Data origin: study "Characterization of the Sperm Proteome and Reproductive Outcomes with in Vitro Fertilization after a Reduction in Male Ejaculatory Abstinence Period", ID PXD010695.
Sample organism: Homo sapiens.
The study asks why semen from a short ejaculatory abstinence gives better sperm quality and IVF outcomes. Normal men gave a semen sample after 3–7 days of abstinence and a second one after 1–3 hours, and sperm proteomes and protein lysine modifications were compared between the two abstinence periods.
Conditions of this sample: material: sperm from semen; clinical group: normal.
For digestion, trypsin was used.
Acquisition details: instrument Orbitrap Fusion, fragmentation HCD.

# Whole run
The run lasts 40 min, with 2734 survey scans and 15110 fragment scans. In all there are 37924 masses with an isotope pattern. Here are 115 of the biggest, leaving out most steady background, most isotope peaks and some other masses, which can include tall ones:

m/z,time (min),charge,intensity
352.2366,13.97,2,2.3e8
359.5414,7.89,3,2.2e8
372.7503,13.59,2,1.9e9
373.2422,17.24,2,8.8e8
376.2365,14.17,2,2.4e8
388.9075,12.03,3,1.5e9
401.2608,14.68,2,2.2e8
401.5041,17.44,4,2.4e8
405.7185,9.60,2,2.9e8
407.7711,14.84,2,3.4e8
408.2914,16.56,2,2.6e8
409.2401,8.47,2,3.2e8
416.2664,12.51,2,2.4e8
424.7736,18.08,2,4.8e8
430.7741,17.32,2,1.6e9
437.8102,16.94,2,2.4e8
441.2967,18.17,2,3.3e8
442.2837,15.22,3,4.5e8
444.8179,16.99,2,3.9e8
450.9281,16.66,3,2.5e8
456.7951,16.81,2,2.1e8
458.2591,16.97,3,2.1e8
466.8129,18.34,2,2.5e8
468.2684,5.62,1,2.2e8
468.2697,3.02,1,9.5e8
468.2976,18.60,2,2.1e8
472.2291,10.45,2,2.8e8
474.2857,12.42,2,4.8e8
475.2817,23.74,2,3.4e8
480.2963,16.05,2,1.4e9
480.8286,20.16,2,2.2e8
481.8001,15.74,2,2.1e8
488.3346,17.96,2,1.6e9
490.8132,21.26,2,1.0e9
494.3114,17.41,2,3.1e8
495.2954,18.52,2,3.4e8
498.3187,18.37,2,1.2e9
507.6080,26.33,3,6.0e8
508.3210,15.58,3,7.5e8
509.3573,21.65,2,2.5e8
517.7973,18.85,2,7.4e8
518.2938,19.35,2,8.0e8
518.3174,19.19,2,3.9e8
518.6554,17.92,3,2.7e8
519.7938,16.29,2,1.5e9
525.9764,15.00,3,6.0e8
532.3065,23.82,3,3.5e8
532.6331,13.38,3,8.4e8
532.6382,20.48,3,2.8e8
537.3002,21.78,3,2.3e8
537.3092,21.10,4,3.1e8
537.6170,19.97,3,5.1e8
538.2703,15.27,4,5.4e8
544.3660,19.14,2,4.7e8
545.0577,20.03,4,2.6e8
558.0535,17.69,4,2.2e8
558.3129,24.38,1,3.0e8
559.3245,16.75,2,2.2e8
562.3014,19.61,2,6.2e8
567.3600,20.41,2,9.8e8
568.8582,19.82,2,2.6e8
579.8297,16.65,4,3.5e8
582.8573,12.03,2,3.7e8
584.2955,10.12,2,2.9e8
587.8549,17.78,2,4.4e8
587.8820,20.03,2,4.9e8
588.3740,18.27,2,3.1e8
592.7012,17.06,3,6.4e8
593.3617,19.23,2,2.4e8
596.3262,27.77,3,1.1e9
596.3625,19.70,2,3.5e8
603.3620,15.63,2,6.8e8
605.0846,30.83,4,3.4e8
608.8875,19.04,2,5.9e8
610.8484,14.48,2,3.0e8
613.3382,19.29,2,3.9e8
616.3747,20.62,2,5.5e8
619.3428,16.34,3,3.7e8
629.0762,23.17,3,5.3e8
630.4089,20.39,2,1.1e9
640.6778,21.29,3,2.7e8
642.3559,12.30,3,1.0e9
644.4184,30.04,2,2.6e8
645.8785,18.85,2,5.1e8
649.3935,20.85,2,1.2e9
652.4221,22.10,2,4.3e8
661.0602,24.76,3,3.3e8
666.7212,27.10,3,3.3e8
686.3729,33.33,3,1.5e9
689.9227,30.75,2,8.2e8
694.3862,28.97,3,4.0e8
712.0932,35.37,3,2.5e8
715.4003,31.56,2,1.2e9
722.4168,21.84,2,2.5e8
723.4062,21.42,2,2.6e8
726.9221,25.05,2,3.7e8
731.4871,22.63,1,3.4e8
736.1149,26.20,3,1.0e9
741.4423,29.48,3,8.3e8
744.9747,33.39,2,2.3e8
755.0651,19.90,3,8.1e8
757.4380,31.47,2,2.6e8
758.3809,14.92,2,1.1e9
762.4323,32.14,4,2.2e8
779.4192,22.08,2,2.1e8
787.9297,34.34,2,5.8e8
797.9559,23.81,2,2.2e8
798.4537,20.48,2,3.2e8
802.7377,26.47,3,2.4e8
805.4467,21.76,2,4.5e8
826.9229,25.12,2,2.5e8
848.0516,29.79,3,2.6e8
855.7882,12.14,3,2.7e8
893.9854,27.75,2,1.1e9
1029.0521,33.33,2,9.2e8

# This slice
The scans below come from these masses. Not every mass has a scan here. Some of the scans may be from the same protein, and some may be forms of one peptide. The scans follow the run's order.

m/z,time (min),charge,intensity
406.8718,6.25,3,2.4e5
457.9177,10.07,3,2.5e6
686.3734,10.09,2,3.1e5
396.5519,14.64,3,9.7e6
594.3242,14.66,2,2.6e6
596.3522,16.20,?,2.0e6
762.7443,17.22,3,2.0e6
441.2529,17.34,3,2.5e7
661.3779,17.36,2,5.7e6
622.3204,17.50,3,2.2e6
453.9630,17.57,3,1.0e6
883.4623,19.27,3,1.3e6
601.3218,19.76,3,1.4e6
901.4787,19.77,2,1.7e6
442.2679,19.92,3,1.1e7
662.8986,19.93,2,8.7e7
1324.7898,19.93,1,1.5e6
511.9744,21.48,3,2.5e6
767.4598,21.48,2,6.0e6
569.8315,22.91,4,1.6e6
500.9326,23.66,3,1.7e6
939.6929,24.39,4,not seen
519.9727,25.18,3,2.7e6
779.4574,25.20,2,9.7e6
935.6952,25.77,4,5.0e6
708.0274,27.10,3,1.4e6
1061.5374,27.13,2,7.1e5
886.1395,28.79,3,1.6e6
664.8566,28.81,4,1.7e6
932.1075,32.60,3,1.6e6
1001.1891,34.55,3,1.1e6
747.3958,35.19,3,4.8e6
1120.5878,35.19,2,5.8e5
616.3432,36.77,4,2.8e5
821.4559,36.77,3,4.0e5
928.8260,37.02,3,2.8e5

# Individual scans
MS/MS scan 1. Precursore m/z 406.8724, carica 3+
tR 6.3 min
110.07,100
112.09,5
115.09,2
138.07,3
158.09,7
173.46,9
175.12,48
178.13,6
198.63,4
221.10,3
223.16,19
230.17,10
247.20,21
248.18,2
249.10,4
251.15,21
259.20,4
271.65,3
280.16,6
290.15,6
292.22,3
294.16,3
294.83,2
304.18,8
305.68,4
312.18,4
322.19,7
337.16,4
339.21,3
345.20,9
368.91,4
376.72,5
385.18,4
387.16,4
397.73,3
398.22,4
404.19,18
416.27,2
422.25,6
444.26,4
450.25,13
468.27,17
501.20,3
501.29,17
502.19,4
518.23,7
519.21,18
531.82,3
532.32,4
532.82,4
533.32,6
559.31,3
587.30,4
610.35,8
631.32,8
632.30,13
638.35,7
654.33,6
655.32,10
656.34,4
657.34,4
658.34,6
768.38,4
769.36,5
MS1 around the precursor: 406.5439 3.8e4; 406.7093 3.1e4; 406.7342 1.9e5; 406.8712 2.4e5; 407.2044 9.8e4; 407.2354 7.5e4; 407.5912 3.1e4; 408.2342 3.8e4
Suggested sequence: unassigned

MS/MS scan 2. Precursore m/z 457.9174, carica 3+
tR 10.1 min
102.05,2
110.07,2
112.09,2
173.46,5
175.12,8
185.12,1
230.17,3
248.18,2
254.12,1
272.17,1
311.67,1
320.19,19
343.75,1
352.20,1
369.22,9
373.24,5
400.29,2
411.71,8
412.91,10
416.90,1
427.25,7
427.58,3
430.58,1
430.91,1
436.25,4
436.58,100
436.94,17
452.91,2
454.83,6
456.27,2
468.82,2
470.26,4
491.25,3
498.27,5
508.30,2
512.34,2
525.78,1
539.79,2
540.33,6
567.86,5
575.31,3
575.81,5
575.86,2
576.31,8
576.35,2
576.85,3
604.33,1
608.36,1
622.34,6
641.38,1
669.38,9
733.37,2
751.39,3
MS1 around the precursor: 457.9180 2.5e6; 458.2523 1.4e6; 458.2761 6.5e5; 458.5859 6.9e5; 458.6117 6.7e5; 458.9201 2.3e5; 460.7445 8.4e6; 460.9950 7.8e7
Suggested sequence: (+229.16)-M(+15.99)NLENRPPR (prob. 99%)
Source protein: OTU domain-containing protein 6A (OTUD6A, Q7L8S5)
Assignments: E immonium at 102.05 | R-NH3 immonium at 112.09 | y1 at 175.12 | y3 2+ at 185.12 | whole tag at 230.17 | y2 at 272.17 | y5-NH3 2+ at 311.67 | y5 2+ at 320.19 | y3-NH3 at 352.20 | y3 at 369.22 | b2-CH4SO at 427.25 | precursor-CH4SO 3+ at 436.58 | b2 at 491.25 | y8 2+ at 498.27 | y4-NH3 at 508.30 | b3-CH4SO at 540.33 | b3 at 604.33 | y5-NH3 at 622.34 | b4-CH4SO at 669.38 | b4 at 733.37 | y6-NH3 at 751.39

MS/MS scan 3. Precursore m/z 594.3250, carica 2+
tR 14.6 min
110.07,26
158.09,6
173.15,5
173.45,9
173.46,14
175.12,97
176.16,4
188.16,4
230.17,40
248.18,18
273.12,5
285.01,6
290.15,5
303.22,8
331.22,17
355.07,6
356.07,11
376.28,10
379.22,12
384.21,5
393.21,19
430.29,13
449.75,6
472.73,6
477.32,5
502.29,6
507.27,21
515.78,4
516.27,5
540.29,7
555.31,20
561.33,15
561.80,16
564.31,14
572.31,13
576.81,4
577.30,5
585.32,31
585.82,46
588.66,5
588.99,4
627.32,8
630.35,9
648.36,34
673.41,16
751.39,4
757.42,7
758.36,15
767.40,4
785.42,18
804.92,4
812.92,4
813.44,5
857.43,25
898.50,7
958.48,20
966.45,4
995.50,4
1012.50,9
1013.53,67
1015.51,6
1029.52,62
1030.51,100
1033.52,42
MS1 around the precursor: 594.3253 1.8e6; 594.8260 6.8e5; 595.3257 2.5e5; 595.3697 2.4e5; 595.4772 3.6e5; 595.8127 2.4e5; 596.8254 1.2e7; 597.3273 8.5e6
Suggested sequence: (+229.16)-TVMSHLDR (prob. 99%)
Source protein: N-acetyltaurine hydrolase (PTER, Q96BW5)
Assignments: H immonium at 110.07 | y1-NH3 at 158.09 | y1 at 175.12 | whole tag at 230.17 | y2-NH3 at 273.12 | y2 at 290.15 | a1 at 303.22 | b1 at 331.22 | b5-H2O 2+ at 384.21 | b5 2+ at 393.21 | b2 at 430.29 | b6 2+ at 449.75 | b7 2+ at 507.27 | y4 at 540.29 | b3 at 561.33 | precursor-H2O 2+ at 585.32 | precursor-NH3 2+ at 585.82 | y5 at 627.32 | b4-H2O at 630.35 | b4 at 648.36 | a5 at 757.42 | y6 at 758.36 | b5-H2O at 767.40 | b5 at 785.42 | y7 at 857.43 | b6 at 898.50 | b7 at 1013.53

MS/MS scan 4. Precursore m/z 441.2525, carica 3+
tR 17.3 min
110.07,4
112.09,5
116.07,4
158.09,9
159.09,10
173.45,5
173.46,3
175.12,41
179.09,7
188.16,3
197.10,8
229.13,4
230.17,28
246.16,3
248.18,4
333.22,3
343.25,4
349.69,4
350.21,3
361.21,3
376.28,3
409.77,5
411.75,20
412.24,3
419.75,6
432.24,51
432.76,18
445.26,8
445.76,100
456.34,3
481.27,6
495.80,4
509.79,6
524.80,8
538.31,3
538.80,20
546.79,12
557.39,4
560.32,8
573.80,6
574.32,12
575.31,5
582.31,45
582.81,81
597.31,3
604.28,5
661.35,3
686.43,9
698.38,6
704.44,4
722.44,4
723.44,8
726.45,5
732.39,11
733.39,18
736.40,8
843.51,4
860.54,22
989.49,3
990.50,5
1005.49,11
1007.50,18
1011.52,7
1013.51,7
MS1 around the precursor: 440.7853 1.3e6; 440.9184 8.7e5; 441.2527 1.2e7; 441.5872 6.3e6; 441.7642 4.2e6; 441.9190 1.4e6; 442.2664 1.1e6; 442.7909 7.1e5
Suggested sequence: (+229.16)-MK(+229.16)GDWAR (prob. 99%)
Source protein: Phospholipid phosphatase 1 (PLPP1, O14494)
Assignments: R-NH3 immonium at 112.09 | y1-NH3 at 158.09 | W immonium at 159.09 | y1 at 175.12 | y2-NH3 at 229.13 | whole tag at 230.17 | y2 at 246.16 | a1 at 333.22 | b1 at 361.21 | y3 at 432.24 | b4 2+ at 445.76 | y6 2+ at 481.27 | b5 2+ at 538.80 | b6 2+ at 574.32 | y5 at 604.28

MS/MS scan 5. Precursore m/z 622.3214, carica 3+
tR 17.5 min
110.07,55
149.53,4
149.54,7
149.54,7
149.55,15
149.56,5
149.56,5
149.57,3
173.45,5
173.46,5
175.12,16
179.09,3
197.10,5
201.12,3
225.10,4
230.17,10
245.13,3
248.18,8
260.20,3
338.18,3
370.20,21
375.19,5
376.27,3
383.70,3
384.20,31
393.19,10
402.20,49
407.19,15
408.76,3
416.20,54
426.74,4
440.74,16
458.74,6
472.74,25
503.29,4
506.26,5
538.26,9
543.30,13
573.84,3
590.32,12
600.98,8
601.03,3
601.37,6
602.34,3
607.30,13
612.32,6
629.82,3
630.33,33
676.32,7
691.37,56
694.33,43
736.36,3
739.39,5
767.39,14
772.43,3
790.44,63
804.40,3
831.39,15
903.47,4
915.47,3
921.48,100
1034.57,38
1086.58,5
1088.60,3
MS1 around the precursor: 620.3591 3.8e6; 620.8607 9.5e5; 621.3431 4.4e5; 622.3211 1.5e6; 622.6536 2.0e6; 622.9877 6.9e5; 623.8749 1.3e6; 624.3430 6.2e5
Suggested sequence: (+229.16)-M(+15.99)TESHLMVTSQSLR (prob. 99%)
Source protein: DCC-interacting protein 13-beta (APPL2, Q8NEU8)
Assignments: H immonium at 110.07 | y1 at 175.12 | int(SH-CO) at 197.10 | int(VT) at 201.12 | int(SH) at 225.10 | whole tag at 230.17 | int(LM) at 245.13 | int(SHL) at 338.18 | b5-H2O 2+ at 407.19 | b5 2+ at 416.20 | b6 2+ at 472.74 | y4 at 503.29 | b7 2+ at 538.26 | b3-CH4SO at 543.30 | y5 at 590.32 | b3 at 607.30 | b4-CH4SO at 630.33 | b4-H2O at 676.32 | y6 at 691.37 | b4 at 694.33 | y13-NH3 2+ at 736.36 | b5-CH4SO at 767.39 | y7-H2O at 772.43 | y7 at 790.44 | b5 at 831.39 | y8-H2O at 903.47 | y8 at 921.48 | y9 at 1034.57

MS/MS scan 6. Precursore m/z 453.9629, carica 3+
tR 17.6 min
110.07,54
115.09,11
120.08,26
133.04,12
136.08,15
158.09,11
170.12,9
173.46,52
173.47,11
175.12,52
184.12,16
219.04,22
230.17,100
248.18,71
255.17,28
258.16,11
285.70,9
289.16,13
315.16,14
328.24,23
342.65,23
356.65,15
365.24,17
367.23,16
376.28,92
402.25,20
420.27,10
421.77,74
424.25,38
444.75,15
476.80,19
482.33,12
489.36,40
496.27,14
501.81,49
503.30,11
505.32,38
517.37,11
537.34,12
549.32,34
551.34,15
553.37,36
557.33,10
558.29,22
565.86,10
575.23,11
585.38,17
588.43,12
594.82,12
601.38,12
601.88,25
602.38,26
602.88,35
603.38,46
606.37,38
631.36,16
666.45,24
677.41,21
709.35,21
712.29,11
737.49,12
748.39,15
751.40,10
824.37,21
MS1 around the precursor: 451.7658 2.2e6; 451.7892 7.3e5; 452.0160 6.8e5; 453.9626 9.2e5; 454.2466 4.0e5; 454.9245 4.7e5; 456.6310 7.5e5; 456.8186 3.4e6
Suggested sequence: (+229.16)-RLALATEK(+229.16) (prob. 99%)
Source protein: Outer dynein arm-docking complex subunit 2 (ODAD2, Q5T2S8)
Assignments: whole tag at 230.17 | b3 2+ at 285.70 | y1 at 376.28 | b2-NH3 at 482.33 | y2 at 505.32 | b3-NH3 at 553.37 | y3 at 606.37 | b4-NH3 at 666.45 | y4 at 677.41 | b5-NH3 at 737.49

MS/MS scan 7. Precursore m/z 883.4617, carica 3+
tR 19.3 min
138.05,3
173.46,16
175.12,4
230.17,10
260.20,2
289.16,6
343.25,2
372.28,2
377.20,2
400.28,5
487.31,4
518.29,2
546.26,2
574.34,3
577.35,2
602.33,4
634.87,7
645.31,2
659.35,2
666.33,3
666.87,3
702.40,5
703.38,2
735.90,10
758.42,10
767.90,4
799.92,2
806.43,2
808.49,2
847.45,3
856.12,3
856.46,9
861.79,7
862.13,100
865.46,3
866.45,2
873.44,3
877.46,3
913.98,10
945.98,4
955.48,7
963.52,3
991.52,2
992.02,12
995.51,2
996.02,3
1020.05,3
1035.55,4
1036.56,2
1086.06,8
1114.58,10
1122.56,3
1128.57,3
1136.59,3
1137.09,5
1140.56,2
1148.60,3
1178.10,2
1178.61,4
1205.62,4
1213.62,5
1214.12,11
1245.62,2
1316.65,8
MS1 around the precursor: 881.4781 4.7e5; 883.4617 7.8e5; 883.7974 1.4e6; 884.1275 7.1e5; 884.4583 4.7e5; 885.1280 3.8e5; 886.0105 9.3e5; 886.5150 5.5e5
Suggested sequence: (+229.16)-M(+15.99)TTSPPK(+229.16)DSDQLDVIQENR (prob. 99%)
Source protein: E3 ubiquitin-protein ligase UBR4 (UBR4, Q5T4S7)
Assignments: y1 at 175.12 | whole tag at 230.17 | y2 at 289.16 | b1 at 377.20 | y4 at 546.26 | b4-CH4SO at 602.33 | y5 at 659.35 | b4 at 666.33 | b8 2+ at 666.87 | y6 at 758.42 | b10 2+ at 767.90 | precursor-CH4SO 3+ at 862.13 | y7 at 873.44 | precursor-H2O 3+ at 877.46 | b13 2+ at 945.98 | y15 2+ at 992.02 | b14 2+ at 995.51 | b14 2+ iso1 at 996.02 | y16 2+ at 1035.55 | y17 2+ at 1086.06 | y9 at 1114.58 | y18 2+ at 1136.59 | y18 2+ iso1 at 1137.09 | y11 at 1316.65

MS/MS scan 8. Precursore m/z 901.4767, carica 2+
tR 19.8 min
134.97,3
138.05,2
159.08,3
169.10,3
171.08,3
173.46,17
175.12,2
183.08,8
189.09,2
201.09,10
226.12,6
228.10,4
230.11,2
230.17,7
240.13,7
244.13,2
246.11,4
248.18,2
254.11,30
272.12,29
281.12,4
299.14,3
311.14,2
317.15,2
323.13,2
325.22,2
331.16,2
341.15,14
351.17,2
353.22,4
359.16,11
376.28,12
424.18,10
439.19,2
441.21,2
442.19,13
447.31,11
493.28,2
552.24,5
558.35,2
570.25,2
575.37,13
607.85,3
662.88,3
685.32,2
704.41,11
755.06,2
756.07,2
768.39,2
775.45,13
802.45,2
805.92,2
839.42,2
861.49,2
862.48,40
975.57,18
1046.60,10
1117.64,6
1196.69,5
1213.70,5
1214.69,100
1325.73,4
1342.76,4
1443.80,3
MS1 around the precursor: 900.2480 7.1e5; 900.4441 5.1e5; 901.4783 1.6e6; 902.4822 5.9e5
Suggested sequence: (+42.01)-ASASTQPAALSAEQAK(+229.16) (prob. 99%)
Source protein: Protein C10 (C12orf57, Q99622)
Assignments: int(SA) at 159.08 | int(PA) at 169.10 | int(ST-H2O) at 171.08 | b2-H2O at 183.08 | int(ST) at 189.09 | b2 at 201.09 | int(QP) at 226.12 | int(SAS-H2O) at 228.10 | int(TQ) at 230.11 | whole tag at 230.17 | int(PAA) at 240.13 | a3 at 244.13 | int(SAS) at 246.11 | b3-H2O at 254.11 | b3 at 272.12 | int(STQ-H2O) at 299.14 | int(STQ) at 317.15 | a4 at 331.16 | b4-H2O at 341.15 | int(PAAL) at 353.22 | b4 at 359.16 | y1 at 376.28 | b5-H2O at 442.19 | y2 at 447.31 | y3-NH3 at 558.35 | b6-H2O at 570.25 | y3 at 575.37 | y10 2+ at 607.85 | y11-H2O 2+ at 662.88 | b7 at 685.32 | y4 at 704.41 | y5 at 775.45 | y6 at 862.48 | y7 at 975.57 | y8 at 1046.60 | y9 at 1117.64 | y10-H2O at 1196.69 | y10 at 1214.69 | y11-NH3 at 1325.73 | y11 at 1342.76 | y12 at 1443.80

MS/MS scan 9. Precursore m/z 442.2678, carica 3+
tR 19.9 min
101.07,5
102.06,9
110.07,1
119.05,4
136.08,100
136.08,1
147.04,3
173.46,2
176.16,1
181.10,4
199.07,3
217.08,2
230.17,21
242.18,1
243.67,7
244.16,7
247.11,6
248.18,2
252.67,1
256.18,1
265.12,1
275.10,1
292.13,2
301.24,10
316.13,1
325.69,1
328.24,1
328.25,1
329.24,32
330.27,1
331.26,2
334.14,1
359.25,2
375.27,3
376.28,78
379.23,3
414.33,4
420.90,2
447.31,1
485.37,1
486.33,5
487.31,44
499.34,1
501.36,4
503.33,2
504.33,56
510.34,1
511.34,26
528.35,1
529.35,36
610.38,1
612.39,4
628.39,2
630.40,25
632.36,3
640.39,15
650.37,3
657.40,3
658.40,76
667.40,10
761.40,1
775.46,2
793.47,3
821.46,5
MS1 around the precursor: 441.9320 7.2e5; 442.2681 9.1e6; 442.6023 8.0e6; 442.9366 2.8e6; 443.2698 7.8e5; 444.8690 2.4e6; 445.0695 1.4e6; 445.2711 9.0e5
Suggested sequence: (+229.16)-VISEYQK(+229.16) (prob. 98%)
Source protein: N-acetylneuraminate-9-phosphate synthase (NANS, Q9NR45)
Assignments: Q immonium at 101.07 | E immonium at 102.06 | Y immonium at 136.08 | int(SE-H2O) at 199.07 | int(SE) at 217.08 | whole tag at 230.17 | y2-NH3 2+ at 244.16 | y2 2+ at 252.67 | int(YQ) at 292.13 | a1 at 301.24 | y3-NH3 2+ at 325.69 | b1 at 329.24 | y1-NH3 at 359.25 | y1 at 376.28 | a2 at 414.33 | y2-NH3 at 487.31 | a3 at 501.36 | y2 at 504.33 | b3-H2O at 511.34 | b3 at 529.35 | a4 at 630.40 | b4-H2O at 640.39 | y3-NH3 at 650.37 | b4 at 658.40 | y3 at 667.40 | a5 at 793.47 | b5 at 821.46

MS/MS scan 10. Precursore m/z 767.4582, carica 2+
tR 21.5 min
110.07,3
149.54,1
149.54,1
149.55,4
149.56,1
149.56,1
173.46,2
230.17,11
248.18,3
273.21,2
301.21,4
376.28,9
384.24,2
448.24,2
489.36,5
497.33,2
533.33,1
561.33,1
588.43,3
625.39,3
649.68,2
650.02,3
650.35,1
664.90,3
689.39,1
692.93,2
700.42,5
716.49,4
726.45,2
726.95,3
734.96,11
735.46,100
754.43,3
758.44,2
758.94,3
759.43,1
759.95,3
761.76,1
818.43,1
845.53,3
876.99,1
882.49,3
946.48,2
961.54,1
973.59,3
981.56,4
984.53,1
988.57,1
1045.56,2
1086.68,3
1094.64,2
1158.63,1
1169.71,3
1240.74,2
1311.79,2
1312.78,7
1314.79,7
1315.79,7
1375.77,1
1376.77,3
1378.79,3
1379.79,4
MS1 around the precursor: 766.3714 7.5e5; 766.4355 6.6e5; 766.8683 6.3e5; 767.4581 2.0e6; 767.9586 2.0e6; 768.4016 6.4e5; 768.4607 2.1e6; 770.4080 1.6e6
Suggested sequence: (+229.16)-AM(+15.99)LQEQVLK(+229.16) (prob. 99%)
Source protein: Interferon-inducible GTPase 5 (IRGC, Q6NXR0)
Assignments: whole tag at 230.17 | a1 at 273.21 | b1 at 301.21 | y1 at 376.28 | b2-CH4SO at 384.24 | b2 at 448.24 | y2 at 489.36 | b3-CH4SO at 497.33 | a3 at 533.33 | b3 at 561.33 | y3 at 588.43 | b4-CH4SO at 625.39 | b4 at 689.39 | y4 at 716.49 | precursor-CH4SO 2+ at 735.46 | b5-CH4SO at 754.43 | precursor-NH3 2+ at 758.94 | b5 at 818.43 | y5 at 845.53 | b6-CH4SO at 882.49 | b6 at 946.48 | y6 at 973.59 | b7-CH4SO at 981.56 | b7 at 1045.56 | y7 at 1086.68 | b8-CH4SO at 1094.64 | b8 at 1158.63 | y8-CH4SO at 1169.71

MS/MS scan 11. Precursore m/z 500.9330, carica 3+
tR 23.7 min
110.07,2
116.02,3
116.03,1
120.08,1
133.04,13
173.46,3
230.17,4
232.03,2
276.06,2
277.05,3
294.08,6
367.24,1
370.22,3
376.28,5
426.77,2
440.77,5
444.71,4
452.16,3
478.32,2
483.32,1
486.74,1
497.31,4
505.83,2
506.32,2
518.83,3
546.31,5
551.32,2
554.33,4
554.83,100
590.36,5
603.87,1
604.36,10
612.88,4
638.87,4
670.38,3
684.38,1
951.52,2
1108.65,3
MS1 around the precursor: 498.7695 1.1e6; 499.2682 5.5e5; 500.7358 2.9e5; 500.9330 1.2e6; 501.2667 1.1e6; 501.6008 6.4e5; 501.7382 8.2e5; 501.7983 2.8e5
Suggested sequence: (+229.16)-LRPHFLDVC(+57.02)D (prob. 99%)
Source protein: Phospholipid phosphatase 1 (PLPP1, O14494)
Assignments: H immonium at 110.07 | y1-H2O at 116.03 | F immonium at 120.08 | C(cam) immonium at 133.04 | whole tag at 230.17 | y2-H2O at 276.06 | y2 at 294.08 | b4 2+ at 367.24 | b5 2+ at 440.77 | b6 2+ at 497.31 | b7-NH3 2+ at 546.31 | b7 2+ at 554.83 | b8 2+ at 604.36 | b9 2+ at 684.38 | b7 at 1108.65

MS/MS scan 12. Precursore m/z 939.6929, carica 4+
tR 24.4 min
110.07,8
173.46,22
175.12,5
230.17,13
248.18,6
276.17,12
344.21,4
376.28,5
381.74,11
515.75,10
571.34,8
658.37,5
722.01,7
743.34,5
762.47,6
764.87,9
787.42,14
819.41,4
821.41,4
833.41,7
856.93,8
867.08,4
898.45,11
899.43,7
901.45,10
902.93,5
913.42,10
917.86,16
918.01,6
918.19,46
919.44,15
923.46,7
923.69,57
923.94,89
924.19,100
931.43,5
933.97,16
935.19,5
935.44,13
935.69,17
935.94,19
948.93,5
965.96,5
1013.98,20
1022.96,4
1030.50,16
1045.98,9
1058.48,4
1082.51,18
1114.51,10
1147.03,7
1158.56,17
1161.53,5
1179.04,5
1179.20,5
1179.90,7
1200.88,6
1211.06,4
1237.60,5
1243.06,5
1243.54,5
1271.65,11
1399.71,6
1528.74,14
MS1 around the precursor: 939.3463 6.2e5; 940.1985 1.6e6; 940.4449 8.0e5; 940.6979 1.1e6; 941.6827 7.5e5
Suggested sequence: (+229.16)-NLNSENEQLQEHC(+57.02)AM(+15.99)AIYQC(+57.02)AEDK(+229.16)ETR (prob. 99%)
Source protein: Outer dynein arm-docking complex subunit 2 (ODAD2, Q5T2S8)
Assignments: H immonium at 110.07 | y1 at 175.12 | whole tag at 230.17 | y2 at 276.17 | b1 at 344.21 | y4 2+ at 381.74 | b3 at 571.34 | b4 at 658.37 | y16 3+ at 743.34 | y4 at 762.47 | y10 2+ at 764.87 | b5 at 787.42 | y11 2+ at 821.41 | b12 2+ at 833.41 | y12 2+ at 856.93 | b6 at 901.45 | b13 2+ at 913.42 | precursor-CH4SO 4+ at 923.69 | precursor-CH4SO 4+ iso1 at 923.94 | precursor-CH4SO 4+ iso2 at 924.19 | y14-CH4SO 2+ at 933.97 | precursor-H2O 4+ at 935.19 | precursor-NH3 4+ at 935.44 | precursor-NH3 4+ iso1 at 935.69 | precursor-NH3 4+ iso2 at 935.94 | b14 2+ at 948.93 | y14 2+ at 965.96 | y15-CH4SO 2+ at 1013.98 | b7 at 1030.50 | y15 2+ at 1045.98 | b17 2+ at 1114.51 | y17-CH4SO 2+ at 1147.03 | b8 at 1158.56 | y17 2+ at 1179.04 | y18-CH4SO 2+ at 1211.06 | y8 at 1237.60 | y18 2+ at 1243.06 | b9 at 1271.65 | b10 at 1399.71 | b11 at 1528.74

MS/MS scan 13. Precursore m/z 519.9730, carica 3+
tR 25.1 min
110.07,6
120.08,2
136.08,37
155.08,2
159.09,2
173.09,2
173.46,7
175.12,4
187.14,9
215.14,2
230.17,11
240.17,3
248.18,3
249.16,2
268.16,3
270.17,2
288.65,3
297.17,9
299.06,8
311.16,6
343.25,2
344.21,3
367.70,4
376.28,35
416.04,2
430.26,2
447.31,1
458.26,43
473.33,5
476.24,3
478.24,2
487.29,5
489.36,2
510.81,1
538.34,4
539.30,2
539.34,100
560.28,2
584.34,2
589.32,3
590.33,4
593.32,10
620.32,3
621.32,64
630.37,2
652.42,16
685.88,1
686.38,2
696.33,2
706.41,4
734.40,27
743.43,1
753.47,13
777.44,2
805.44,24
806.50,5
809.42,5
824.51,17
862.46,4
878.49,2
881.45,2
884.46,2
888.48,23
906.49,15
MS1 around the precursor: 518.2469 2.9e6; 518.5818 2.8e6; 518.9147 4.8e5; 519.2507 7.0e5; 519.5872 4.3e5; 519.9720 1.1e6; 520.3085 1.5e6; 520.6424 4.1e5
Suggested sequence: (+229.16)-NNYIATIYK(+229.16) (prob. 99%)
Source protein: Phospholipid phosphatase 1 (PLPP1, O14494)
Assignments: Y immonium at 136.08 | int(AT-H2O) at 155.08 | int(AT) at 173.09 | int(TI-CO) at 187.14 | int(TI) at 215.14 | whole tag at 230.17 | y2 2+ at 270.17 | b1 at 344.21 | y1 at 376.28 | a2 at 430.26 | b2 at 458.26 | y2 at 539.34 | a3 at 593.32 | b3 at 621.32 | y3 at 652.42 | a4 at 706.41 | b4 at 734.40 | y4 at 753.47 | a5 at 777.44 | b5 at 805.44 | y5-H2O at 806.50 | y5 at 824.51 | a6 at 878.49 | b6-H2O at 888.48 | b6 at 906.49

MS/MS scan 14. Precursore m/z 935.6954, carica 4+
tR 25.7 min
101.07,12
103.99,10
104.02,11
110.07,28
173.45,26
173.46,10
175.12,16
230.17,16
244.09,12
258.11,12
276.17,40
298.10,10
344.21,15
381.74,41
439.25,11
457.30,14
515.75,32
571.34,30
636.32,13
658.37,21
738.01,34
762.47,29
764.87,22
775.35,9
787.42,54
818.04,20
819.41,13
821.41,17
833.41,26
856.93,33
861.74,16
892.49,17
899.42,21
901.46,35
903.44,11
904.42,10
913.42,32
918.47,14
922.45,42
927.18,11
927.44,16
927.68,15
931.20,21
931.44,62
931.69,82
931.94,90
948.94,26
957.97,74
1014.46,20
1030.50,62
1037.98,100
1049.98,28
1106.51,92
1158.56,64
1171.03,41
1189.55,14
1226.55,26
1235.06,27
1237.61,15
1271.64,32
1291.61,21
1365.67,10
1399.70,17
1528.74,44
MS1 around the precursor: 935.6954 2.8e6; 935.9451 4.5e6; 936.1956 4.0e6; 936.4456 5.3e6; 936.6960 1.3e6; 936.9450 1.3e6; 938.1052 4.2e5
Compared with scan 12, this peptide measures about 15.99 Da lighter. Shared peaks include scan 12's y1, y2, y4, y4 2+, y8, y10 2+, y11 2+ and y12 2+. Moved by the same mass, divided by the ion's charge: that scan's b17 2+ to 1106.51, y14 2+ to 957.97, y15 2+ to 1037.98, y16 3+ to 738.01, y17 2+ to 1171.03.
Suggested sequence: (+229.16)-NLNSENEQLQEHC(+57.02)AMAIYQC(+57.02)AEDK(+229.16)ETR (prob. 99%)
Source protein: Outer dynein arm-docking complex subunit 2 (ODAD2, Q5T2S8)
Assignments: Q immonium at 101.07 | H immonium at 110.07 | y1 at 175.12 | whole tag at 230.17 | int(EN) at 244.09 | int(EQ) at 258.11 | y2 at 276.17 | int(HC(+57.02)) at 298.10 | b1 at 344.21 | y4 2+ at 381.74 | y5 2+ at 439.25 | b2 at 457.30 | b3 at 571.34 | b4 at 658.37 | y16 3+ at 738.01 | y4 at 762.47 | y10 2+ at 764.87 | b5 at 787.42 | y11 2+ at 821.41 | b12 2+ at 833.41 | y12 2+ at 856.93 | b6 at 901.46 | b13-H2O 2+ at 904.42 | b13 2+ at 913.42 | y13 2+ at 922.45 | precursor-H2O 4+ at 931.20 | precursor-NH3 4+ at 931.44 | precursor-NH3 4+ iso1 at 931.69 | precursor-NH3 4+ iso2 at 931.94 | b14 2+ at 948.94 | y14 2+ at 957.97 | b15 2+ at 1014.46 | b7 at 1030.50 | y15 2+ at 1037.98 | b16 2+ at 1049.98 | b17 2+ at 1106.51 | b8 at 1158.56 | y17 2+ at 1171.03 | y18-NH3 2+ at 1226.55 | y18 2+ at 1235.06 | y8 at 1237.61 | b9 at 1271.64 | y19 2+ at 1291.61 | y9 at 1365.67 | b10 at 1399.70 | b11 at 1528.74

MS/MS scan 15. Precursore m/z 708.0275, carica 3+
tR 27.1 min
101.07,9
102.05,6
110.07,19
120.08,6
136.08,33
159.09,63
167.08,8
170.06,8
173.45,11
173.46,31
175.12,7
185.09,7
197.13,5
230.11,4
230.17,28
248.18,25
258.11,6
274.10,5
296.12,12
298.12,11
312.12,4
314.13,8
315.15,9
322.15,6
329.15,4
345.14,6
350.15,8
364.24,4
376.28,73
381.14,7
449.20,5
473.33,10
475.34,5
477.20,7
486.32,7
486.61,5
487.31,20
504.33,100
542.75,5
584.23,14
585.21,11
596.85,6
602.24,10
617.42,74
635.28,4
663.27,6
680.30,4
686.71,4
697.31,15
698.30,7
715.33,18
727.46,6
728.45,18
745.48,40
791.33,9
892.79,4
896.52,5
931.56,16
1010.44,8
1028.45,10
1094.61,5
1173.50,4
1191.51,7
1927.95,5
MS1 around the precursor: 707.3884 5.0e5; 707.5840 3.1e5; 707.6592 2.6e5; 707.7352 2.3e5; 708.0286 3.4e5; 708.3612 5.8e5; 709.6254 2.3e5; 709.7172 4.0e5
Suggested sequence: QEASADLPSEYWQIQK(+229.16) (prob. 99%)
Source protein: Outer dynein arm-docking complex subunit 2 (ODAD2, Q5T2S8)
Assignments: a1 at 101.07 | E immonium at 102.05 | Y immonium at 136.08 | W immonium at 159.09 | int(PS-H2O) at 167.08 | int(PS) at 185.09 | a2 at 230.11 | whole tag at 230.17 | b2 at 258.11 | int(SAD) at 274.10 | int(PSE-H2O) at 296.12 | b3-NH3 at 312.12 | int(PSE) at 314.13 | int(WQ) at 315.15 | int(YW-CO) at 322.15 | b3 at 329.15 | int(ASAD) at 345.14 | int(YW) at 350.15 | y1 at 376.28 | int(PSEY) at 477.20 | y2-H2O at 486.32 | y2-NH3 at 487.31 | y2 at 504.33 | b6-H2O at 584.23 | b6-NH3 at 585.21 | b6 at 602.24 | y3 at 617.42 | int(PSEYW) at 663.27 | b7-H2O at 697.31 | b7-NH3 at 698.30 | b7 at 715.33 | y4-H2O at 727.46 | y4-NH3 at 728.45 | y4 at 745.48 | int(PSEYWQ) at 791.33 | y5 at 931.56 | b10-H2O at 1010.44 | b10 at 1028.45 | y6 at 1094.61 | b11-H2O at 1173.50 | b11 at 1191.51

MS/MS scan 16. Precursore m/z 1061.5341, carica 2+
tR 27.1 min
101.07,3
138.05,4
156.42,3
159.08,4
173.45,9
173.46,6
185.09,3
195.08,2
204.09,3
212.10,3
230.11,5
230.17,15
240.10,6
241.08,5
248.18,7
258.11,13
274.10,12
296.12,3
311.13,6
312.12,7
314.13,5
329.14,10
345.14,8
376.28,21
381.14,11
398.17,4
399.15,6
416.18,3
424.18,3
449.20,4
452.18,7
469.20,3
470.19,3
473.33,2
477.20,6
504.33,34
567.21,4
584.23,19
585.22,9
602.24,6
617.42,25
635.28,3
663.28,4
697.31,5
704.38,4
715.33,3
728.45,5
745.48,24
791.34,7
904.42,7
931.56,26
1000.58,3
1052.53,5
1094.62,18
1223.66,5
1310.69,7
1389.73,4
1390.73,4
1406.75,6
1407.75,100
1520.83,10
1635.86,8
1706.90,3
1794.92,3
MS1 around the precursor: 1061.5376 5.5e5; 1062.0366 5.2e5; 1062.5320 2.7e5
Same neutral mass as scan 15, in a different charge state and at about the same time. Shared peaks include that scan's b6, b7, y1, y2, y3, y4, y5 and y6.
Suggested sequence: QEASADLPSEYWQIQK(+229.16) (prob. 99%)
Source protein: Outer dynein arm-docking complex subunit 2 (ODAD2, Q5T2S8)
Assignments: a1 at 101.07 | int(AS) at 159.08 | int(PS) at 185.09 | a2 at 230.11 | whole tag at 230.17 | b2-H2O at 240.10 | b2-NH3 at 241.08 | b2 at 258.11 | int(SAD) at 274.10 | int(PSE-H2O) at 296.12 | b3-H2O at 311.13 | b3-NH3 at 312.12 | int(PSE) at 314.13 | b3 at 329.14 | int(ASAD) at 345.14 | y1 at 376.28 | b4-H2O at 398.17 | b4-NH3 at 399.15 | b4 at 416.18 | b5-H2O at 469.20 | b5-NH3 at 470.19 | int(PSEY) at 477.20 | y2 at 504.33 | b6-H2O at 584.23 | b6-NH3 at 585.22 | b6 at 602.24 | y3 at 617.42 | int(PSEYW) at 663.28 | b7-H2O at 697.31 | y9 2+ at 704.38 | b7 at 715.33 | y4-NH3 at 728.45 | y4 at 745.48 | int(PSEYWQ) at 791.34 | y5 at 931.56 | precursor-H2O 2+ at 1052.53 | y6 at 1094.62 | y7 at 1223.66 | y8 at 1310.69 | y9-H2O at 1389.73 | y9-NH3 at 1390.73 | y9 at 1407.75 | y10 at 1520.83 | y11 at 1635.86 | y12 at 1706.90

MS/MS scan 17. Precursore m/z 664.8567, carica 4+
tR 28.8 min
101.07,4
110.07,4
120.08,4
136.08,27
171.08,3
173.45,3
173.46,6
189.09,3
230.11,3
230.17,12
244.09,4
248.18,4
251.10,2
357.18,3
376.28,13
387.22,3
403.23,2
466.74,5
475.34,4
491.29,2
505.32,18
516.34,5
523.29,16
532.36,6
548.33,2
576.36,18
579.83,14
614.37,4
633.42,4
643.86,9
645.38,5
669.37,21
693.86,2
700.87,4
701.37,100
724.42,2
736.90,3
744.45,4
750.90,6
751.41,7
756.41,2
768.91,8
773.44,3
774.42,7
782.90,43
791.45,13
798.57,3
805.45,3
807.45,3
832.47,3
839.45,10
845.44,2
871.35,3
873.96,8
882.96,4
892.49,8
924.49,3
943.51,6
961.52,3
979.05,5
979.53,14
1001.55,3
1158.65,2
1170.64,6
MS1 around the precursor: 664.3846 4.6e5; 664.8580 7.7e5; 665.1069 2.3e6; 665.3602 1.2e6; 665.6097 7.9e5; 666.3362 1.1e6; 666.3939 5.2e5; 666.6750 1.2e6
Suggested sequence: (+229.16)-RM(+15.99)EAQALLQDYISTQSAK(+229.16)E (prob. 99%)
Source protein: Alanyl-tRNA editing protein Aarsd1 (AARSD1, Q9BTE6)
Assignments: Q immonium at 101.07 | Y immonium at 136.08 | int(ST-H2O) at 171.08 | int(ST) at 189.09 | int(TQ) at 230.11 | whole tag at 230.17 | int(QD) at 244.09 | int(LQD) at 357.18 | y5-H2O 2+ at 387.22 | b6 2+ at 466.74 | y2 at 505.32 | int(SAK(+229.16)) at 516.34 | b7 2+ at 523.29 | y3 at 576.36 | b8 2+ at 579.83 | b9 2+ at 643.86 | y4-H2O at 645.38 | b10 2+ at 701.37 | y5-H2O at 773.44 | y5-NH3 at 774.42 | b11 2+ at 782.90 | y5 at 791.45 | b12 2+ at 839.45 | b13-H2O 2+ at 873.96 | b13 2+ at 882.96 | y6 at 892.49 | b14-H2O 2+ at 924.49 | y7-H2O at 961.52 | y7 at 979.53 | b8 at 1158.65

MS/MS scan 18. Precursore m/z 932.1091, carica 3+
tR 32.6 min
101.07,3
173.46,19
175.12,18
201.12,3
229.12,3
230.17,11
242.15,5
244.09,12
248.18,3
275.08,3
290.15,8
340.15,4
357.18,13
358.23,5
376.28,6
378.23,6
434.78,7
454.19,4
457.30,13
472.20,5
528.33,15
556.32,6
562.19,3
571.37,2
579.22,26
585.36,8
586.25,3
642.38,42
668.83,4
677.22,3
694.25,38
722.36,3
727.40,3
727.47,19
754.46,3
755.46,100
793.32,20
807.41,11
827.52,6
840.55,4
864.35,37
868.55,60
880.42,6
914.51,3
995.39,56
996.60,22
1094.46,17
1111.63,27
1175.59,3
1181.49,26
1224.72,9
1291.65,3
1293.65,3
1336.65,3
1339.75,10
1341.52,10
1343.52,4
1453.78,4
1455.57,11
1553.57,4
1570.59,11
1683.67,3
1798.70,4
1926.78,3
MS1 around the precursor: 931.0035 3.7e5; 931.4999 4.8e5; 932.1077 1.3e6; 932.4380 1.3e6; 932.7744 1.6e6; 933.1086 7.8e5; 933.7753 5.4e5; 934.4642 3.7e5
Suggested sequence: (+229.16)-GAVAGGLIQDLDNC(+57.02)SVMAVDC(+57.02)EDR (prob. 99%)
Source protein: DCC-interacting protein 13-beta (APPL2, Q8NEU8)
Assignments: Q immonium at 101.07 | y1 at 175.12 | int(DL-CO) at 201.12 | int(DL) at 229.12 | whole tag at 230.17 | int(IQ) at 242.15 | int(QD) at 244.09 | int(NC(+57.02)) at 275.08 | y2 at 290.15 | int(IQD) at 357.18 | b2 at 358.23 | b3 at 457.30 | int(QDLD) at 472.20 | b4 at 528.33 | y4-NH3 at 562.19 | y4 at 579.22 | b5 at 585.36 | b6 at 642.38 | y5-NH3 at 677.22 | y5 at 694.25 | a7 at 727.47 | b7 at 755.46 | y6 at 793.32 | a8 at 840.55 | y7 at 864.35 | b8 at 868.55 | y8 at 995.39 | b9 at 996.60 | y9 at 1094.46 | b10 at 1111.63 | y10 at 1181.49 | b11 at 1224.72 | b12 at 1339.75 | y11 at 1341.52 | b13 at 1453.78 | y12 at 1455.57 | y13-NH3 at 1553.57 | y13 at 1570.59 | y14 at 1683.67 | y15 at 1798.70

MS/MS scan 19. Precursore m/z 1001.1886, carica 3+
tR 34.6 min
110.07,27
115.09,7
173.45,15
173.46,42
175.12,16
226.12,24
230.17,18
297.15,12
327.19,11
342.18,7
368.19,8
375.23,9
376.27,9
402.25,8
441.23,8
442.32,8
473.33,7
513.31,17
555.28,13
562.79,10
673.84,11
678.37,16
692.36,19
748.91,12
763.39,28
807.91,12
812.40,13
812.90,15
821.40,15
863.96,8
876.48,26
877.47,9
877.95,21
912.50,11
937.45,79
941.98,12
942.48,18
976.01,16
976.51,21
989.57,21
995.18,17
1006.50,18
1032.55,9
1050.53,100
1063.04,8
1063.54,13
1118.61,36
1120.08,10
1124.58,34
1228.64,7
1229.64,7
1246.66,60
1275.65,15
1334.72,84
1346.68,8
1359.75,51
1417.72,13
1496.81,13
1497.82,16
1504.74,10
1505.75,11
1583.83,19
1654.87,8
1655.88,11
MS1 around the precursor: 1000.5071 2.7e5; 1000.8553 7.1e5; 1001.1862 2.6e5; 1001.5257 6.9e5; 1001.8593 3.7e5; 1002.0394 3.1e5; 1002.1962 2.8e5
Suggested sequence: (+229.16)-TAFESGDLPQAASHLQELLASTESIR as its M+1 isotope (prob. 99%)
Source protein: Interferon-inducible GTPase 5 (IRGC, Q6NXR0)
Assignments: H immonium at 110.07 | y1 at 175.12 | int(PQ) at 226.12 | whole tag at 230.17 | int(PQA) at 297.15 | int(PQAA) at 368.19 | y3 at 375.23 | b2 at 402.25 | b4 at 678.37 | y6 at 692.36 | y13 2+ at 748.91 | y7 at 763.39 | b14-H2O 2+ at 812.40 | b14-NH3 2+ at 812.90 | b14 2+ at 821.40 | y8 at 876.48 | b15 2+ at 877.95 | b7 at 937.45 | b16 2+ at 941.98 | b16 2+ iso1 at 942.48 | y18 2+ at 976.01 | y18 2+ iso1 at 976.51 | y9 at 989.57 | precursor-NH3 3+ at 995.18 | b17 2+ at 1006.50 | y19 2+ at 1032.55 | b8 at 1050.53 | b18 2+ at 1063.04 | b18 2+ iso1 at 1063.54 | y10 at 1118.61 | y11-H2O at 1228.64 | y11-NH3 at 1229.64 | y11 at 1246.66 | b10 at 1275.65 | b11 at 1346.68 | y12 at 1359.75 | b12 at 1417.72 | y13 at 1496.81 | y13 iso1 at 1497.82 | b13 at 1504.74 | b13 iso1 at 1505.75 | y14 at 1583.83 | y15 at 1654.87 | y15 iso1 at 1655.88

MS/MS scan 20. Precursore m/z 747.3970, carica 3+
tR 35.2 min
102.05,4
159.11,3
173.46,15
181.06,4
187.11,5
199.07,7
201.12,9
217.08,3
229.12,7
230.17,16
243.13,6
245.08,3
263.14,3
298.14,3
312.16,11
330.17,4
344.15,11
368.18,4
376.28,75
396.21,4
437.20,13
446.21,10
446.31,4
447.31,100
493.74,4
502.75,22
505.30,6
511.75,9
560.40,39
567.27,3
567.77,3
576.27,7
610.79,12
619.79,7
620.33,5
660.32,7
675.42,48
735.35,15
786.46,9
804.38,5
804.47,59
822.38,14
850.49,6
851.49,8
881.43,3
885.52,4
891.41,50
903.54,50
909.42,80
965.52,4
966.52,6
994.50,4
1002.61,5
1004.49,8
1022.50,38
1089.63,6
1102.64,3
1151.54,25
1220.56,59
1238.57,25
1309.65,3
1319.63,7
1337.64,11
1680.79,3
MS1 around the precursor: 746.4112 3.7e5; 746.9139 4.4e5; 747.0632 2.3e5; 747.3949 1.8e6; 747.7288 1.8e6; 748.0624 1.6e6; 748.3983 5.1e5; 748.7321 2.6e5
Suggested sequence: (+229.16)-FQDDSSIESVVEDLAK(+229.16) (prob. 99%)
Source protein: OTU domain-containing protein 6A (OTUD6A, Q7L8S5)
Assignments: E immonium at 102.05 | int(SV-CO) at 159.11 | int(SV) at 187.11 | int(ES-H2O) at 199.07 | int(SI) at 201.12 | int(ES) at 217.08 | int(VE) at 229.12 | whole tag at 230.17 | int(IE) at 243.13 | int(ED) at 245.08 | int(SIE-H2O) at 312.16 | int(SIE) at 330.17 | int(VED) at 344.15 | y1 at 376.28 | y2 at 447.31 | b2 at 505.30 | y3 at 560.40 | b3 at 620.33 | y4 at 675.42 | b4 at 735.35 | y5-H2O at 786.46 | b5-H2O at 804.38 | y5 at 804.47 | b5 at 822.38 | a6 at 881.43 | y6-H2O at 885.52 | b6-H2O at 891.41 | y6 at 903.54 | b6 at 909.42 | a7 at 994.50 | y7 at 1002.61 | b7-H2O at 1004.49 | b7 at 1022.50 | y8 at 1089.63 | b8 at 1151.54 | b9-H2O at 1220.56 | b9 at 1238.57 | a10 at 1309.65 | b10-H2O at 1319.63 | b10 at 1337.64 | b13 at 1680.79

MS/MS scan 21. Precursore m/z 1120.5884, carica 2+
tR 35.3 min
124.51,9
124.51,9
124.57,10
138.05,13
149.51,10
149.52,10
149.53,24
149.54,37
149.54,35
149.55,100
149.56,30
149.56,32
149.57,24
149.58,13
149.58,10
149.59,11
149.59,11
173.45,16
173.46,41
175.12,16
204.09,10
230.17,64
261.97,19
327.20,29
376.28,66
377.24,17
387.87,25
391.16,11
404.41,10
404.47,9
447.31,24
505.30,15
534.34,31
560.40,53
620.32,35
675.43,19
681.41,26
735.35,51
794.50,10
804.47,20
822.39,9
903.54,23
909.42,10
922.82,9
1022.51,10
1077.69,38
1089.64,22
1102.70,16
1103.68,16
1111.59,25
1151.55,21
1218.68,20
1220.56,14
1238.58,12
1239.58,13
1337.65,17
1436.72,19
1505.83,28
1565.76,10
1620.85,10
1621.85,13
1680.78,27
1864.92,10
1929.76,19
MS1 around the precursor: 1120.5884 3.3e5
Same neutral mass as scan 20, in a different charge state and at about the same time. Recurring here: scan 20's b13, y1, y2, y3, y4, y5, y6 and y8.
Suggested sequence: (+229.16)-FQDDSSIESVVEDLAK(+229.16) (prob. 99%)
Source protein: OTU domain-containing protein 6A (OTUD6A, Q7L8S5)
Assignments: whole tag at 230.17 | y1 at 376.28 | b1 at 377.24 | y2 at 447.31 | b2 at 505.30 | y3 at 560.40 | b3 at 620.32 | y4 at 675.43 | b4 at 735.35 | y5 at 804.47 | b5 at 822.39 | y6 at 903.54 | b6 at 909.42 | b7 at 1022.51 | y8 at 1089.64 | precursor-H2O 2+ at 1111.59 | b8 at 1151.55 | y9 at 1218.68 | b9-H2O at 1220.56 | b9 at 1238.58 | b9 iso1 at 1239.58 | b10 at 1337.65 | b11 at 1436.72 | y12 at 1505.83 | b12 at 1565.76 | y13 at 1620.85 | y13 iso1 at 1621.85 | b13 at 1680.78 | b15 at 1864.92

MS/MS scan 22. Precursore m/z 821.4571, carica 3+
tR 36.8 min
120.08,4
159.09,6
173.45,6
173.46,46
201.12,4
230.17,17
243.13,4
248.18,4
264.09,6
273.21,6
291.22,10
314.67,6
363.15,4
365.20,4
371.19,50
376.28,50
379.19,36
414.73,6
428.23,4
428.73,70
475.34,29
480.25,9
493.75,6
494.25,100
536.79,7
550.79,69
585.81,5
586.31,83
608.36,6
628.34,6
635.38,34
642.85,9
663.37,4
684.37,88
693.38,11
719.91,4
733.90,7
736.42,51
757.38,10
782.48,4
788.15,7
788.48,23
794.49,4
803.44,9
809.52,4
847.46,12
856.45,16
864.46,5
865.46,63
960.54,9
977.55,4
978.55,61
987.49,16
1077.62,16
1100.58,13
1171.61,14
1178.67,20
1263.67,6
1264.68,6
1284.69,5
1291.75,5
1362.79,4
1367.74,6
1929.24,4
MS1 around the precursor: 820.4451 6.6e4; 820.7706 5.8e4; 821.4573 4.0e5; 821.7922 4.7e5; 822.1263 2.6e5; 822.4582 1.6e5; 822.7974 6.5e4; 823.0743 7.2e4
Suggested sequence: (+229.16)-NFHEVMLALTVLETC(+57.02)VK(+229.16) (prob. 99%)
Source protein: Target of Myb1 membrane trafficking protein (TOM1, O60784)
Assignments: F immonium at 120.08 | int(TV) at 201.12 | whole tag at 230.17 | int(LE) at 243.13 | b3 2+ at 314.67 | y1 at 376.28 | b4 2+ at 379.19 | b5 2+ at 428.73 | y2 at 475.34 | b6 2+ at 494.25 | b7 2+ at 550.79 | b8 2+ at 586.31 | b3 at 628.34 | y3 at 635.38 | b9 2+ at 642.85 | b10-H2O 2+ at 684.37 | b10 2+ at 693.38 | b11-H2O 2+ at 733.90 | y4 at 736.42 | b4 at 757.38 | y5-H2O at 847.46 | b5 at 856.45 | y5 at 865.46 | y6-H2O at 960.54 | y15-H2O 2+ at 977.55 | y6 at 978.55 | b6 at 987.49 | y7 at 1077.62 | b7 at 1100.58 | b8 at 1171.61 | y8 at 1178.67 | b9 at 1284.69 | y9 at 1291.75 | y10 at 1362.79 | b10-H2O at 1367.74

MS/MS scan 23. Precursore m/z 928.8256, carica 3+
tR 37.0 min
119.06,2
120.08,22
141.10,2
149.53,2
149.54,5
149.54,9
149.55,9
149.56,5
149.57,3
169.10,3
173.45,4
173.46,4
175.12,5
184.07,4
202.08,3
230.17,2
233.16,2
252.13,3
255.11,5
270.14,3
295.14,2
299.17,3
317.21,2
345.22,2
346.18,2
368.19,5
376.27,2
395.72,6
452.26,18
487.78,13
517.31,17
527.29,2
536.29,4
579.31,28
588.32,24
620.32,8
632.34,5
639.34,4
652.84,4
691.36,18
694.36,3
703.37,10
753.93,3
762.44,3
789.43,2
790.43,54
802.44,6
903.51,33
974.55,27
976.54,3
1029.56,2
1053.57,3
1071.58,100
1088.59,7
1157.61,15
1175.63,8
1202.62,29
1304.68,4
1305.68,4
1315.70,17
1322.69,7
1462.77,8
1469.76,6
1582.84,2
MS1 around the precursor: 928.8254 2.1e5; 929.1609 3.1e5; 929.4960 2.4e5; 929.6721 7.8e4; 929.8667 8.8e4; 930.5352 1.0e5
Suggested sequence: (+229.16)-FQDAVLANSFFIMPATVADATAVR (prob. 99%)
Source protein: E3 ubiquitin-protein ligase UBR4 (UBR4, Q5T4S7)
Assignments: F immonium at 120.08 | int(PA-CO) at 141.10 | int(PA) at 169.10 | y1 at 175.12 | int(NS-H2O) at 184.07 | int(NS) at 202.08 | whole tag at 230.17 | int(PAT-H2O) at 252.13 | int(PAT) at 270.14 | int(FF) at 295.14 | int(LAN) at 299.17 | y3 at 345.22 | y5 at 517.31 | y11-H2O 2+ at 527.29 | y11 2+ at 536.29 | b3 at 620.32 | y6 at 632.34 | b4 at 691.36 | y7 at 703.37 | a5 at 762.44 | b5 at 790.43 | y8 at 802.44 | b6 at 903.51 | b7 at 974.55 | y11-H2O at 1053.57 | y11 at 1071.58 | b8 at 1088.59 | b9-H2O at 1157.61 | b9 at 1175.63 | y12 at 1202.62 | b10-H2O at 1304.68 | b10-NH3 at 1305.68 | y13 at 1315.70 | b10 at 1322.69 | y14 at 1462.77 | b11 at 1469.76 | b12 at 1582.84

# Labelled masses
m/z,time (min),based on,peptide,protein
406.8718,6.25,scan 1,unknown,-
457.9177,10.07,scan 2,(+229.16)-M(+15.99)NLENRPPR,OTUD6A
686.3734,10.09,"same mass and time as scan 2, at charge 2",(+229.16)-M(+15.99)NLENRPPR,OTUD6A
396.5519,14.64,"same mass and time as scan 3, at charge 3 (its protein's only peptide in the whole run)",(+229.16)-TVMSHLDR,PTER (rests on one peptide)
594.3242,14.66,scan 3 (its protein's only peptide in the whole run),(+229.16)-TVMSHLDR,PTER (rests on one peptide)
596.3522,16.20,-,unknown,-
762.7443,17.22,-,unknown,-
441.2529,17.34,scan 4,(+229.16)-MK(+229.16)GDWAR,PLPP1
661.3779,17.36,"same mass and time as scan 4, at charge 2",(+229.16)-MK(+229.16)GDWAR,PLPP1
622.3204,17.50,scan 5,(+229.16)-M(+15.99)TESHLMVTSQSLR,APPL2
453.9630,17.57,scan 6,(+229.16)-RLALATEK(+229.16),ODAD2
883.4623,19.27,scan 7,(+229.16)-M(+15.99)TTSPPK(+229.16)DSDQLDVIQENR,UBR4
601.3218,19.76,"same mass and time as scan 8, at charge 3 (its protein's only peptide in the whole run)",(+42.01)-ASASTQPAALSAEQAK(+229.16),C12orf57 (rests on one peptide)
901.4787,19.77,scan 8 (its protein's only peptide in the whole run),(+42.01)-ASASTQPAALSAEQAK(+229.16),C12orf57 (rests on one peptide)
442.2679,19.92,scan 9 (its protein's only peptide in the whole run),(+229.16)-VISEYQK(+229.16),NANS (rests on one peptide)
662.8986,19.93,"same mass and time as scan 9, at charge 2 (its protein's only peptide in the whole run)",(+229.16)-VISEYQK(+229.16),NANS (rests on one peptide)
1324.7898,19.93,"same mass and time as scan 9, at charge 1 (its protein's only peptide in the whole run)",(+229.16)-VISEYQK(+229.16),NANS (rests on one peptide)
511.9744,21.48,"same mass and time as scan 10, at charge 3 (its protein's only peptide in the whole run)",(+229.16)-AM(+15.99)LQEQVLK(+229.16),IRGC (rests on one peptide)
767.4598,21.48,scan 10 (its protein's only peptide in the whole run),(+229.16)-AM(+15.99)LQEQVLK(+229.16),IRGC (rests on one peptide)
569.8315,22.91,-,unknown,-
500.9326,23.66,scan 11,(+229.16)-LRPHFLDVC(+57.02)D,PLPP1
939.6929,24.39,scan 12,(+229.16)-NLNSENEQLQEHC(+57.02)AM(+15.99)AIYQC(+57.02)AEDK(+229.16)ETR,ODAD2
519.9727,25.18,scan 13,(+229.16)-NNYIATIYK(+229.16),PLPP1
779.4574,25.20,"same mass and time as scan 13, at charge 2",(+229.16)-NNYIATIYK(+229.16),PLPP1
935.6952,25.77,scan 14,(+229.16)-NLNSENEQLQEHC(+57.02)AMAIYQC(+57.02)AEDK(+229.16)ETR,ODAD2
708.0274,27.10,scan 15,QEASADLPSEYWQIQK(+229.16),ODAD2
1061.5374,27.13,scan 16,QEASADLPSEYWQIQK(+229.16),ODAD2
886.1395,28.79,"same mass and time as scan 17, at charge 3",(+229.16)-RM(+15.99)EAQALLQDYISTQSAK(+229.16)E,AARSD1
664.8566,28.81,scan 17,(+229.16)-RM(+15.99)EAQALLQDYISTQSAK(+229.16)E,AARSD1
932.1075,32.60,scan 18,(+229.16)-GAVAGGLIQDLDNC(+57.02)SVMAVDC(+57.02)EDR,APPL2
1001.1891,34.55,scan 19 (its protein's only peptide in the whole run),(+229.16)-TAFESGDLPQAASHLQELLASTESIR as its M+1 isotope,IRGC (rests on one peptide)
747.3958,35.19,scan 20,(+229.16)-FQDDSSIESVVEDLAK(+229.16),OTUD6A
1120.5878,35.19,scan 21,(+229.16)-FQDDSSIESVVEDLAK(+229.16),OTUD6A
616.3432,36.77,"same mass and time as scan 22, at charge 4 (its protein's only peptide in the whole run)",(+229.16)-NFHEVMLALTVLETC(+57.02)VK(+229.16),TOM1 (rests on one peptide)
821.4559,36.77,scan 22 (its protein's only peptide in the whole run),(+229.16)-NFHEVMLALTVLETC(+57.02)VK(+229.16),TOM1 (rests on one peptide)
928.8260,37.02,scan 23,(+229.16)-FQDAVLANSFFIMPATVADATAVR,UBR4

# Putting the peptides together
- Scans 2, 20 and 21: 2 peptides of OTU domain-containing protein 6A (OTUD6A, Q7L8S5). These scans cover residues 66-90 of its 288 residues.
- Scans 4, 11 and 13: 3 peptides of Phospholipid phosphatase 1 (PLPP1, O14494). These scans cover residues 92-100, 126-135 and 190-196 of its 284 residues.
- Scans 5 and 18: 2 peptides of DCC-interacting protein 13-beta (APPL2, Q8NEU8). These scans cover residues 315-338 and 532-545 of its 664 residues.
- Scans 6, 12, 14, 15 and 16: 3 peptides of Outer dynein arm-docking complex subunit 2 (ODAD2, Q5T2S8). These scans cover residues 441-456, 681-707 and 1033-1040 of its 1044 residues.
- Scans 7 and 23: 2 peptides of E3 ubiquitin-protein ligase UBR4 (UBR4, Q5T4S7). These scans cover residues 273-296 and 1471-1489 of its 5183 residues.
- Scans 10 and 19: 2 peptides of Interferon-inducible GTPase 5 (IRGC, Q6NXR0). These scans cover residues 29-54 and 261-269 of its 463 residues.